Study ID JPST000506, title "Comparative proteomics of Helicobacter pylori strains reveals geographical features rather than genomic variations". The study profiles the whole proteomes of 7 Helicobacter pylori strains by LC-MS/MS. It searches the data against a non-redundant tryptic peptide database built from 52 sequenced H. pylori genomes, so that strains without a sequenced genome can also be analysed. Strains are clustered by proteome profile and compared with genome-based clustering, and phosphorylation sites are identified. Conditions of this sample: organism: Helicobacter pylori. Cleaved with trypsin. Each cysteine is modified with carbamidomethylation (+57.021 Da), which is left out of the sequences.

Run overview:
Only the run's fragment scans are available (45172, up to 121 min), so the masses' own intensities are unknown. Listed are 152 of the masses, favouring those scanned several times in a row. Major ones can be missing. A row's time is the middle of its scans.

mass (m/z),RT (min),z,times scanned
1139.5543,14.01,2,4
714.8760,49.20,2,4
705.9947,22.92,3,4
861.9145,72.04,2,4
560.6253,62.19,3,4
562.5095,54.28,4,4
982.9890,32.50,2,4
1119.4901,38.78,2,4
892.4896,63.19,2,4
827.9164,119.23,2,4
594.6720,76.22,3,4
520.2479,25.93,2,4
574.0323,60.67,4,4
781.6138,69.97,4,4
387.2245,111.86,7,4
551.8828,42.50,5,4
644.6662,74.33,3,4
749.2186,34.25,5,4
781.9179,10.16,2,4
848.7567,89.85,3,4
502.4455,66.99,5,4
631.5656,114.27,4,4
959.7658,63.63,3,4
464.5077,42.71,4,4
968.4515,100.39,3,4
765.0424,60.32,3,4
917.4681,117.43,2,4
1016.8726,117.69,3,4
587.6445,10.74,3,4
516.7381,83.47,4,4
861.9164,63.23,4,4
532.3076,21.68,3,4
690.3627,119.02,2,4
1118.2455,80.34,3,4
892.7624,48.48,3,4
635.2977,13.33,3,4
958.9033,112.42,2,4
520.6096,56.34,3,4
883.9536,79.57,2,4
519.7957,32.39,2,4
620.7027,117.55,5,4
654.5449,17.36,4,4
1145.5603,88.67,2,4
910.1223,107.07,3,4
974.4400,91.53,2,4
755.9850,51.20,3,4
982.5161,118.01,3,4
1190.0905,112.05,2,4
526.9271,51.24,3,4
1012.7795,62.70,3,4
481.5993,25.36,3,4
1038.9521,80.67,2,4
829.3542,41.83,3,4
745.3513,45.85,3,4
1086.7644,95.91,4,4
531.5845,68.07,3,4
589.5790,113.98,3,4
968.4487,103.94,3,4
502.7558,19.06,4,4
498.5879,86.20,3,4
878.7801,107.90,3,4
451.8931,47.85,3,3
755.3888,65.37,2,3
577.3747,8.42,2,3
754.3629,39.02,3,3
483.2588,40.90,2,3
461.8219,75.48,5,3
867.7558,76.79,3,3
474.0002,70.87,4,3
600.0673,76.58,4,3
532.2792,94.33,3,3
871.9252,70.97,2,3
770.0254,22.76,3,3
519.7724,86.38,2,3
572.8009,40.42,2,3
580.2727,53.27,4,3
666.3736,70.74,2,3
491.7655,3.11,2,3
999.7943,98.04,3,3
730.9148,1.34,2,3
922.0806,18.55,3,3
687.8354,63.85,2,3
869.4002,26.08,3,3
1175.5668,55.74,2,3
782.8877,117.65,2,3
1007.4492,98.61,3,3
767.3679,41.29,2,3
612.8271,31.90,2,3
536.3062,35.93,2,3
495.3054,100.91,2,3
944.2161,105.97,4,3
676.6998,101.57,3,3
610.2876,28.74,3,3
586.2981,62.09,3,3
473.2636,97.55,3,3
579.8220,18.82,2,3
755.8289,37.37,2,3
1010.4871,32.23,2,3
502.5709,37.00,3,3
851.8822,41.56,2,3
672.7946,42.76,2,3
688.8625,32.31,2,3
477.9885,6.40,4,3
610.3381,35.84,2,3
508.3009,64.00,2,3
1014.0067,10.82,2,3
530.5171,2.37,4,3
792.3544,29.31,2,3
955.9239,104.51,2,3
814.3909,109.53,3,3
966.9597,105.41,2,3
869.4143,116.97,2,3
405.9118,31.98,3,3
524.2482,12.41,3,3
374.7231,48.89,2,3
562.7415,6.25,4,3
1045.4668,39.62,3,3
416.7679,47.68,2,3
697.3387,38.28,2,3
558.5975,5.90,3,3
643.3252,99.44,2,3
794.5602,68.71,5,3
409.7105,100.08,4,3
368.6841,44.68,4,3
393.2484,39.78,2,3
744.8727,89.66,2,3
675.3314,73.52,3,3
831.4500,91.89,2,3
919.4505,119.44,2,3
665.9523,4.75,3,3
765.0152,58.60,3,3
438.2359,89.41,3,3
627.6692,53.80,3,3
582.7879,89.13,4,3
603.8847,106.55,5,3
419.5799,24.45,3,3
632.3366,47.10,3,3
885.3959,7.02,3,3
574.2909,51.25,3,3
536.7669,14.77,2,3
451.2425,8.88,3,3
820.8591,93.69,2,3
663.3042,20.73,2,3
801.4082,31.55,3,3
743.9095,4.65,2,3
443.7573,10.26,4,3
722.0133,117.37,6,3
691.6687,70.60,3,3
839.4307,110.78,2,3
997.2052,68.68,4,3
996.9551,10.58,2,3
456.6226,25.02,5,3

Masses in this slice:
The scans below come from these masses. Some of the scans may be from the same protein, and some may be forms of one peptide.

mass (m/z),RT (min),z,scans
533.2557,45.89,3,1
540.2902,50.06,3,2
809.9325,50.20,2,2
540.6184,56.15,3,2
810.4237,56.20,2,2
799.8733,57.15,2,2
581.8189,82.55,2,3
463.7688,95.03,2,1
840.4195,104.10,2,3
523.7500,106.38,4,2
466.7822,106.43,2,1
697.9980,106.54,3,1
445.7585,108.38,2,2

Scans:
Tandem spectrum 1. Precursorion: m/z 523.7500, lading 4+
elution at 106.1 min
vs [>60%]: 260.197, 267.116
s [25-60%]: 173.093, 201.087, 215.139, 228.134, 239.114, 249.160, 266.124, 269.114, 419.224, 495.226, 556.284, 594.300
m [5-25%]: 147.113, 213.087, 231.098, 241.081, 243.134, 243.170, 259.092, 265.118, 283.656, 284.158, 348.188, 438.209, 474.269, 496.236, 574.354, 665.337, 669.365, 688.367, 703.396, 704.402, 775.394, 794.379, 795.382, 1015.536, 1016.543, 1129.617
Fragment assignments:
147.113 → y1
348.188 → y3
419.224 → y4
556.284 → y5
669.365 → y6
243.134 → b2
215.139 → a2
Rank 1: LEEEFFHTFNELHANSK (probable, 90%)

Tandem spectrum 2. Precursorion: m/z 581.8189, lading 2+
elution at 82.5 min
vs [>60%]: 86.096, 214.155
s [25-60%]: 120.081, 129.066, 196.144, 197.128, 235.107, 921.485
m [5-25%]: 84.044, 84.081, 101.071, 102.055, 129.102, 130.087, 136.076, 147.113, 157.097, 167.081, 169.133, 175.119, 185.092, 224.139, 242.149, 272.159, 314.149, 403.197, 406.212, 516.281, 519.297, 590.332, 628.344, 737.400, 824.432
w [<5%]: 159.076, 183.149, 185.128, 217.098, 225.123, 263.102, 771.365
Fragment assignments:
147.113 → y1
406.212 → y3
519.297 → y4
590.332 → y5
737.400 → y6
824.432 → y7
921.485 → y8
242.149 → b2
129.102 → y1-H2O
130.087 → y1-NH3
224.139 → b2-H2O
225.123 → b2-NH3
101.071 → a1
214.155 → a2
157.097 → internal-PS-CO
167.081 → internal-PS-H2O
185.092 → internal-PS
185.128 → internal-AI
217.098 → internal-SF-H2O
235.107 → internal-SF
403.197 → internal-PSFA
516.281 → internal-PSFAI
84.044 → imm Q-NH3
84.081 → imm K-NH3
86.096 → imm L/I
120.081 → imm F
Rank 1: QIPSFAICVK (secure, 99%)

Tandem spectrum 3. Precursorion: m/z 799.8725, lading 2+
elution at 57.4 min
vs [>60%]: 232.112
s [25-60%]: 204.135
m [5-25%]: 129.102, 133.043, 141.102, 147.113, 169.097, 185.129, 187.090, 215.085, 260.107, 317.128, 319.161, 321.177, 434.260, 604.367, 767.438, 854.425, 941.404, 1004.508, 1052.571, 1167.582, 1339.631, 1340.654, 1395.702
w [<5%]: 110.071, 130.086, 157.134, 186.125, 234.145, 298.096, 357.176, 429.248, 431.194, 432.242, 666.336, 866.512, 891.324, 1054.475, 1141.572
Fragment assignments:
147.113 → y1
234.145 → y2
321.177 → y3
434.260 → y4
604.367 → y6
767.438 → y7
866.512 → y8
1052.571 → y10
1167.582 → y11
1339.631 → y13
260.107 → b2
317.128 → b3
129.102 → y1-H2O
130.086 → y1-NH3
133.043 → a1
232.112 → a2
Rank 1: CVGDDGEVYGIISSK (secure, 99%)
Probable second peptide in the scan: IAICHACDLLIDGK, 2+, precursor 799.91. Ions: b2 185.129, y2 204.135, y3 319.161, b6 666.336, b8 941.404, y9 1004.508, b9 1054.475, y10 1141.572

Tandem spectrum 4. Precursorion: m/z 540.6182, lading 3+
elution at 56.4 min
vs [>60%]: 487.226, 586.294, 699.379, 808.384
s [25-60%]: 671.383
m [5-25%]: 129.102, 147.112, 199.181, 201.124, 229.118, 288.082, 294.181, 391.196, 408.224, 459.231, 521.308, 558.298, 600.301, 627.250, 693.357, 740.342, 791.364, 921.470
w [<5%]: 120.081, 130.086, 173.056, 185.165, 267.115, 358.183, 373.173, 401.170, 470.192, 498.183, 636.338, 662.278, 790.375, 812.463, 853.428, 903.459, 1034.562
Fragment assignments:
147.112 → y1
294.181 → y2
408.224 → y3
521.308 → y4
636.338 → y5
693.357 → y6
808.384 → y7
921.470 → y8
358.183 → b3
487.226 → b4
586.294 → b5
699.379 → b6
812.463 → b7
129.102 → y1-H2O
130.086 → y1-NH3
391.196 → y3-NH3
790.375 → y7-H2O
791.364 → y7-NH3
903.459 → y8-H2O
459.231 → a4
558.298 → a5
671.383 → a6
173.056 → internal-N[+0.9840]G
201.124 → internal-EV-CO
229.118 → internal-EV
288.082 → internal-N[+0.9840]GD
401.170 → internal-LN[+0.9840]GD
120.081 → imm F
Rank 1: SRNEVLLN[+0.9840]GDINFK (secure, 99%)

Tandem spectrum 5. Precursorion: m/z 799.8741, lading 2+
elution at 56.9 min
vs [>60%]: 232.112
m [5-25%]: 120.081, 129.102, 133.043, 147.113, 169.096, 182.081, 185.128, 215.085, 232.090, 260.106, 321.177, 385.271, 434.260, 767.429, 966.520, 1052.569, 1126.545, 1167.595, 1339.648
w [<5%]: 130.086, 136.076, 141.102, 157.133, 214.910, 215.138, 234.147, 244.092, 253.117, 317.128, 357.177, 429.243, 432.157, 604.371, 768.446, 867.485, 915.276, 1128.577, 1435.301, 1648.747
Same precursor as scan 3. Recurring here: that scan's y2, y3, y4, y6, y7, y10, y11 and y13.
Fragment assignments:
147.113 → y1
234.147 → y2
321.177 → y3
434.260 → y4
604.371 → y6
767.429 → y7
1052.569 → y10
1167.595 → y11
1339.648 → y13
260.106 → b2
317.128 → b3
432.157 → b4
129.102 → y1-H2O
130.086 → y1-NH3
133.043 → a1
232.112 → a2
136.076 → imm Y
Rank 1: CVGDDGEVYGIISSK (secure, 99%)

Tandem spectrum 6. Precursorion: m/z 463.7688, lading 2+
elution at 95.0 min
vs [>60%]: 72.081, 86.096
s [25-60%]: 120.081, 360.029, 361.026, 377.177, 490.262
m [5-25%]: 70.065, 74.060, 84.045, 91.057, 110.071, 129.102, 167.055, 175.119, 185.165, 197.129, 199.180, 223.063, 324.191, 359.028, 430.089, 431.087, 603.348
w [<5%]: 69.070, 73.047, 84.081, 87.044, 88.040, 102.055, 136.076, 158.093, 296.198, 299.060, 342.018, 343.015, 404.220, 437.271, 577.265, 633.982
Fragment assignments:
175.119 → y1
377.177 → y3
490.262 → y4
603.348 → y5
324.191 → b3
437.271 → b4
158.093 → y1-NH3
84.045 → a1
197.129 → a2
296.198 → a3
72.081 → imm V
86.096 → imm L/I
88.040 → imm D
Rank 1: [-17.0265]-QIVLISDR (secure, 99%)

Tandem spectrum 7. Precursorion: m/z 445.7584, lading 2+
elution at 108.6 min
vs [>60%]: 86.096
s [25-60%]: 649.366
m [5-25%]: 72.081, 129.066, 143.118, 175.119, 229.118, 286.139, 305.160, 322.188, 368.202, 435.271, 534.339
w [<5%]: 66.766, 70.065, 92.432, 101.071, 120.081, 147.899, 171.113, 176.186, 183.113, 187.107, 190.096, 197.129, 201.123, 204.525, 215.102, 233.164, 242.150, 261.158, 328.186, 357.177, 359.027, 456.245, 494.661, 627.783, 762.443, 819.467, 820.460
Fragment assignments:
175.119 → y1
322.188 → y2
435.271 → y3
534.339 → y4
649.366 → y5
762.443 → y6
819.467 → y7
129.066 → b2
242.150 → b3
357.177 → b4
456.245 → b5
305.160 → y2-NH3
101.071 → a2
143.118 → internal-GL-CO
171.113 → internal-GL
187.107 → internal-DV-CO
201.123 → internal-LD-CO
215.102 → internal-DV
229.118 → internal-LD
233.164 → internal-LF-CO
261.158 → internal-LF
286.139 → internal-GLD
328.186 → internal-LDV
72.081 → imm V
86.096 → imm L/I
120.081 → imm F
Rank 1: AGLDVLFR (secure, 99%)

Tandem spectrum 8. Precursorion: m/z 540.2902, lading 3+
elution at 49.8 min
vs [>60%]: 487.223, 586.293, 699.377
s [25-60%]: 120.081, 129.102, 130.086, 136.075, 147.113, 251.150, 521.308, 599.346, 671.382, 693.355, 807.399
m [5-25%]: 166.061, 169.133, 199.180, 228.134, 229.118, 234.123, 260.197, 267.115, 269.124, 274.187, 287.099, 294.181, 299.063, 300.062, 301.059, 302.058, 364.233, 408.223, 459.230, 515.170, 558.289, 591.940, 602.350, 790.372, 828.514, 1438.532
Against scan 4, this peptide measures about 0.98 Da lighter. Recurring here: that scan's b4, b5, b6, y1, y2, y3, y4 and y6. Moved by the same mass: that scan's y7 to 807.399.
Fragment assignments:
147.113 → y1
294.181 → y2
408.223 → y3
521.308 → y4
693.355 → y6
807.399 → y7
487.223 → b4
586.293 → b5
699.377 → b6
129.102 → y1-H2O
130.086 → y1-NH3
790.372 → y7-NH3
459.230 → a4
671.382 → a6
228.134 → internal-LN
229.118 → internal-EV
287.099 → internal-NGD
120.081 → imm F
Rank 1: SRNEVLLNGDINFK (secure, 99%)

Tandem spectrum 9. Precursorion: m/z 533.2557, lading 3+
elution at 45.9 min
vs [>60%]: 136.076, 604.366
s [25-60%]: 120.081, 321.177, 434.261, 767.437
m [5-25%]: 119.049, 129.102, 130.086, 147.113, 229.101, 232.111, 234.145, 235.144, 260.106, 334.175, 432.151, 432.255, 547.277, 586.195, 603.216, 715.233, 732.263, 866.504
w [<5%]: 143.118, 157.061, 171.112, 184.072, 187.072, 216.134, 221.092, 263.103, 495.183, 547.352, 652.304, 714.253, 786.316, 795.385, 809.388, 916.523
Fragment assignments:
147.113 → y1
234.145 → y2
321.177 → y3
434.261 → y4
547.352 → y5
604.366 → y6
767.437 → y7
866.504 → y8
260.106 → b2
432.151 → b4
603.216 → b6
732.263 → b7
129.102 → y1-H2O
130.086 → y1-NH3
216.134 → y2-H2O
586.195 → b6-NH3
714.253 → b7-H2O
715.233 → b7-NH3
232.111 → a2
143.118 → internal-GI-CO
171.112 → internal-GI
187.072 → internal-GE
221.092 → internal-YG
334.175 → internal-YGI
136.076 → imm Y
Rank 1: CVGDNGEVYGIISSK (secure, 99%)

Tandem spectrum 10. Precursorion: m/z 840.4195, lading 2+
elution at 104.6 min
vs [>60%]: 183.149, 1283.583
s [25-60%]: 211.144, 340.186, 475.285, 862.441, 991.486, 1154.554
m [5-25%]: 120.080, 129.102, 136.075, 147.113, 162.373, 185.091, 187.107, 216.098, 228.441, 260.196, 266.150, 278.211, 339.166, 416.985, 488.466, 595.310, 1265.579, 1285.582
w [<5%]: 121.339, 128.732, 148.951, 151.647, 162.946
Fragment assignments:
147.113 → y1
260.196 → y2
475.285 → y4
862.441 → y7
991.486 → y8
1154.554 → y9
1283.583 → y10
187.107 → b2
129.102 → y1-H2O
1265.579 → y10-H2O
266.150 → b3-H2O
183.149 → internal-PI-CO
185.091 → internal-SP
211.144 → internal-PI
216.098 → internal-SQ
340.186 → internal-PIE
136.075 → imm Y
Rank 1: VSPIEYENCLSQLK (secure, 99%)

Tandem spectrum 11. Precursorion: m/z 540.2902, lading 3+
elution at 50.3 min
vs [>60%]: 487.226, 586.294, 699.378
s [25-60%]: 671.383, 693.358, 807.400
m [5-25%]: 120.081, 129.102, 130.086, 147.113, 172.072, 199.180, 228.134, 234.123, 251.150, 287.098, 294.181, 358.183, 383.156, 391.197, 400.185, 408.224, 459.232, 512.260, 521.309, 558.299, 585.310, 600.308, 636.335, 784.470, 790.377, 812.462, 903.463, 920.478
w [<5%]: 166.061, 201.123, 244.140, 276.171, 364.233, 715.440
The same precursor as scan 8. The peaks in common include scan 8's b5, b6, y1, y2, y3, y4, y6 and y7.
Fragment assignments:
147.113 → y1
294.181 → y2
408.224 → y3
521.309 → y4
636.335 → y5
693.358 → y6
807.400 → y7
920.478 → y8
244.140 → b2
358.183 → b3
487.226 → b4
586.294 → b5
699.378 → b6
812.462 → b7
129.102 → y1-H2O
130.086 → y1-NH3
276.171 → y2-H2O
391.197 → y3-NH3
790.377 → y7-NH3
903.463 → y8-NH3
459.232 → a4
558.299 → a5
671.383 → a6
784.470 → a7
172.072 → internal-NG
228.134 → internal-LN
287.098 → internal-NGD
400.185 → internal-LNGD
120.081 → imm F
Rank 1: SRNEVLLNGDINFK (secure, 99%)

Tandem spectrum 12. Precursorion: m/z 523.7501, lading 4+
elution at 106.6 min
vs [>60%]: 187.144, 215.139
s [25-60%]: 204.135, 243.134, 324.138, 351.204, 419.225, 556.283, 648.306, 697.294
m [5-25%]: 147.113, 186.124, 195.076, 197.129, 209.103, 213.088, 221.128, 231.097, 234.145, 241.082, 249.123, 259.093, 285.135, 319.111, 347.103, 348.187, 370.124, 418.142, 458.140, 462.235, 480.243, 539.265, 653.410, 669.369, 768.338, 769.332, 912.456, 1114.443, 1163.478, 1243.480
Same precursor as scan 1. Shared peaks include scan 1's b2, y1, y3, y4, y5 and y6.
Fragment assignments:
147.113 → y1
234.145 → y2
348.187 → y3
419.225 → y4
556.283 → y5
669.369 → y6
912.456 → y8
243.134 → b2
215.139 → a2
Rank 1: LEEEFFHTFNELHANSK (secure, 99%)

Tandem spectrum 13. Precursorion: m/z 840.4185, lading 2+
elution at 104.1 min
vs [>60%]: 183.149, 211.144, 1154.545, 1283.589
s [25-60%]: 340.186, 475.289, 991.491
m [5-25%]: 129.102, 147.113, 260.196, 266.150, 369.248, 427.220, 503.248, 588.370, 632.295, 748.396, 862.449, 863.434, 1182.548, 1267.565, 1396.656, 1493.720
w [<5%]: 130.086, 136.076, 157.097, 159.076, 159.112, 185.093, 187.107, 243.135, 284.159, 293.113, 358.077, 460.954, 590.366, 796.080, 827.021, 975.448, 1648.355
Same precursor as scan 10. The peaks in common include that scan's b2, y1, y2, y4, y7, y8, y9 and y10.
Fragment assignments:
147.113 → y1
260.196 → y2
475.289 → y4
588.370 → y5
748.396 → y6
862.449 → y7
991.491 → y8
1154.545 → y9
1283.589 → y10
1396.656 → y11
1493.720 → y12
187.107 → b2
284.159 → b3
129.102 → y1-H2O
130.086 → y1-NH3
266.150 → b3-H2O
159.112 → a2
157.097 → internal-SP-CO
183.149 → internal-PI-CO
185.093 → internal-SP
211.144 → internal-PI
243.135 → internal-IE
293.113 → internal-EY
340.186 → internal-PIE
427.220 → internal-SPIE
503.248 → internal-PIEY
136.076 → imm Y
Rank 1: VSPIEYENCLSQLK (secure, 99%)

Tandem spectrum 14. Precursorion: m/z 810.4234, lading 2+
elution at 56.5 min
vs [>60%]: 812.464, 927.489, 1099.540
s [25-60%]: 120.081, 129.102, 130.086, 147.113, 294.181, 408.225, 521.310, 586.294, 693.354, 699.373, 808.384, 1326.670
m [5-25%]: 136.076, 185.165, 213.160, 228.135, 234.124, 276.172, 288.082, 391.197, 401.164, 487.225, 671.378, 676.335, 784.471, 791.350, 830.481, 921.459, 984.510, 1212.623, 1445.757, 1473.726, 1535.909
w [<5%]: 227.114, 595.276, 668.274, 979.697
Same neutral mass as scan 4, at another charge and at about the same time. Shared peaks include scan 4's b7, y1, y2, y3, y4, y6, y7 and y8.
Fragment assignments:
147.113 → y1
294.181 → y2
408.225 → y3
521.310 → y4
693.354 → y6
808.384 → y7
921.459 → y8
487.225 → b4
586.294 → b5
699.373 → b6
812.464 → b7
927.489 → b8
984.510 → b9
1099.540 → b10
1212.623 → b11
1326.670 → b12
1473.726 → b13
129.102 → y1-H2O
130.086 → y1-NH3
276.172 → y2-H2O
391.197 → y3-NH3
676.335 → y6-NH3
791.350 → y7-NH3
227.114 → b2-NH3
784.471 → a7
185.165 → internal-VL-CO
213.160 → internal-VL
228.135 → internal-IN
288.082 → internal-N[+0.9840]GD
401.164 → internal-LN[+0.9840]GD
120.081 → imm F
Rank 1: SRNEVLLN[+0.9840]GDINFK (secure, 99%)

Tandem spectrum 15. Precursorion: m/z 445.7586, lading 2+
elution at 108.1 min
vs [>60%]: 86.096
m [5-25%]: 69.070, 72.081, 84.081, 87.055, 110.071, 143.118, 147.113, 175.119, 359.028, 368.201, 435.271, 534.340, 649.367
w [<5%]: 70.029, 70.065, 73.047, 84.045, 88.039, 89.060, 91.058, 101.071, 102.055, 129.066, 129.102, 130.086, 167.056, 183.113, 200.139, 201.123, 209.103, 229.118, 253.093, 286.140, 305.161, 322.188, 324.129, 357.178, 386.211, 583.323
Same precursor as scan 7. Recurring here: that scan's b2, b4, y1, y2, y3, y4 and y5.
Fragment assignments:
175.119 → y1
322.188 → y2
435.271 → y3
534.340 → y4
649.367 → y5
129.066 → b2
357.178 → b4
305.161 → y2-NH3
101.071 → a2
201.123 → internal-LD-CO
229.118 → internal-LD
286.140 → internal-GLD
72.081 → imm V
86.096 → imm L/I
88.039 → imm D
Rank 1: AGLDVLFR (secure, 99%)

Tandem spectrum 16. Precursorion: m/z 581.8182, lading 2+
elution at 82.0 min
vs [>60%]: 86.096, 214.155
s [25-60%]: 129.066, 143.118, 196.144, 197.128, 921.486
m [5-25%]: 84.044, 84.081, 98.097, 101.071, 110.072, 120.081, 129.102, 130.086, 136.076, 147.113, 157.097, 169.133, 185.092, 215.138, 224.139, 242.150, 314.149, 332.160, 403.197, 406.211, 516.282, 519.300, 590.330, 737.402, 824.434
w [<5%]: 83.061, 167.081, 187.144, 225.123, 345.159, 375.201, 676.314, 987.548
The same precursor as scan 2. Recurring here: that scan's b2, y1, y3, y4, y5, y6, y7 and y8.
Fragment assignments:
147.113 → y1
406.211 → y3
519.300 → y4
590.330 → y5
737.402 → y6
824.434 → y7
921.486 → y8
242.150 → b2
129.102 → y1-H2O
130.086 → y1-NH3
224.139 → b2-H2O
225.123 → b2-NH3
101.071 → a1
214.155 → a2
157.097 → internal-PS-CO
167.081 → internal-PS-H2O
185.092 → internal-PS
314.149 → internal-PSF-H2O
332.160 → internal-PSF
345.159 → internal-AIC
403.197 → internal-PSFA
516.282 → internal-PSFAI
676.314 → internal-PSFAIC
84.044 → imm Q-NH3
84.081 → imm K-NH3
86.096 → imm L/I
120.081 → imm F
Rank 1: QIPSFAICVK (secure, 99%)

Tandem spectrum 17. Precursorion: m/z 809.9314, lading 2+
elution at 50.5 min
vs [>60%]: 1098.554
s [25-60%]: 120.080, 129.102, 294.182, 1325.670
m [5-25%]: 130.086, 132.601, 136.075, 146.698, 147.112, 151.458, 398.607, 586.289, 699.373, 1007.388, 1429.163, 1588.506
Same neutral mass as scan 8, in a different charge state. Recurring here: scan 8's b5, b6, y1 and y2.
Fragment assignments:
147.112 → y1
294.182 → y2
586.289 → b5
699.373 → b6
1098.554 → b10
1325.670 → b12
129.102 → y1-H2O
130.086 → y1-NH3
120.080 → imm F
Rank 1: SRNEVLLNGDINFK (probable, 90%)

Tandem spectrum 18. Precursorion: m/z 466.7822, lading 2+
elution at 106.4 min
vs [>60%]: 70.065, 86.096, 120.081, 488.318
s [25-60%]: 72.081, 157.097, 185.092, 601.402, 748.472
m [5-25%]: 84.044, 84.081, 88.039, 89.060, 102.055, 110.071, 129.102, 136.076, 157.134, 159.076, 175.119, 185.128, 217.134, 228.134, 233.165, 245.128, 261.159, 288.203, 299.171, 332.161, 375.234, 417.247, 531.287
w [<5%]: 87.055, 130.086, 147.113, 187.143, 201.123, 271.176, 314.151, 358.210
Fragment assignments:
175.119 → y1
288.203 → y2
375.234 → y3
488.318 → y4
601.402 → y5
748.472 → y6
185.092 → b2
332.161 → b3
271.176 → y2-NH3
358.210 → y3-NH3
314.151 → b3-H2O
157.097 → a2
201.123 → internal-LS
217.134 → internal-PF-CO
233.165 → internal-FI-CO
245.128 → internal-PF
261.159 → internal-FI
70.065 → imm P
86.096 → imm L/I
120.081 → imm F
Rank 1: SPFILSLR (secure, 99%)

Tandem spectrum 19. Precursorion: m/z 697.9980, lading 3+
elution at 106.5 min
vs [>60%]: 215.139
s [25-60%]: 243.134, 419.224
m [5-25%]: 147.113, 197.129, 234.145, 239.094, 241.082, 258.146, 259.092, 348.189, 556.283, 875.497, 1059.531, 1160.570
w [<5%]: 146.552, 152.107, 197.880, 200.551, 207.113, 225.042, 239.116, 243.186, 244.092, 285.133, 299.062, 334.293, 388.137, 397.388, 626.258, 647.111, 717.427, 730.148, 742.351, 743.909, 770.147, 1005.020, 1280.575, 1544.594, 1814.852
The same neutral mass as scan 12, at another charge and at about the same time. Recurring here: scan 12's b2, y1, y2, y3, y4 and y5.
Fragment assignments:
147.113 → y1
234.145 → y2
348.189 → y3
419.224 → y4
556.283 → y5
1059.531 → y9
1160.570 → y10
243.134 → b2
215.139 → a2
239.116 → internal-HT
241.082 → internal-EE-H2O
244.092 → internal-NE
259.092 → internal-EE
285.133 → internal-FH
388.137 → internal-EEE
Rank 1: LEEEFFHTFNELHANSK (secure, 99%)

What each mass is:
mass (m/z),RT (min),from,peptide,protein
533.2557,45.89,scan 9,CVGDNGEVYGIISSK,infC
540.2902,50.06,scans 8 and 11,SRNEVLLNGDINFK,infC
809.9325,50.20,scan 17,SRNEVLLNGDINFK,infC
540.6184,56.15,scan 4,SRNEVLLN[+0.9840]GDINFK,infC
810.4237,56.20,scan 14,SRNEVLLN[+0.9840]GDINFK,infC
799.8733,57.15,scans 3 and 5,CVGDDGEVYGIISSK,infC (or a close relative)
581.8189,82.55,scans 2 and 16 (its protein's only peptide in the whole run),QIPSFAICVK,Endoribonuclease VapD (A0A086RPJ5) (rests on one peptide)
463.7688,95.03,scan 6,[-17.0265]-QIVLISDR,dnaA
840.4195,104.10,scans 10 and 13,VSPIEYENCLSQLK,a variant or close relative of dnaA
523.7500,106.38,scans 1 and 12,LEEEFFHTFNELHANSK,dnaA
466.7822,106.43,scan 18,SPFILSLR,dnaA
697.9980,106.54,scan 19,LEEEFFHTFNELHANSK,dnaA
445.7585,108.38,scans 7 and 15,AGLDVLFR,infC

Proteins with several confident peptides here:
- Scans 1, 6, 10, 12, 13, 18 and 19: 4 peptides of Chromosomal replication initiator protein DnaA (dnaA, Q9ZJ96) or of its close relatives.
- Scans 3, 4, 5, 7, 8, 9, 11, 14, 15 and 17: 4 peptides of Translation initiation factor IF-3 (infC, P55973). These scans cover residues 2-15, 19-33 and 133-140 of its 203 residues. 1 of the peptides could also come from a close relative.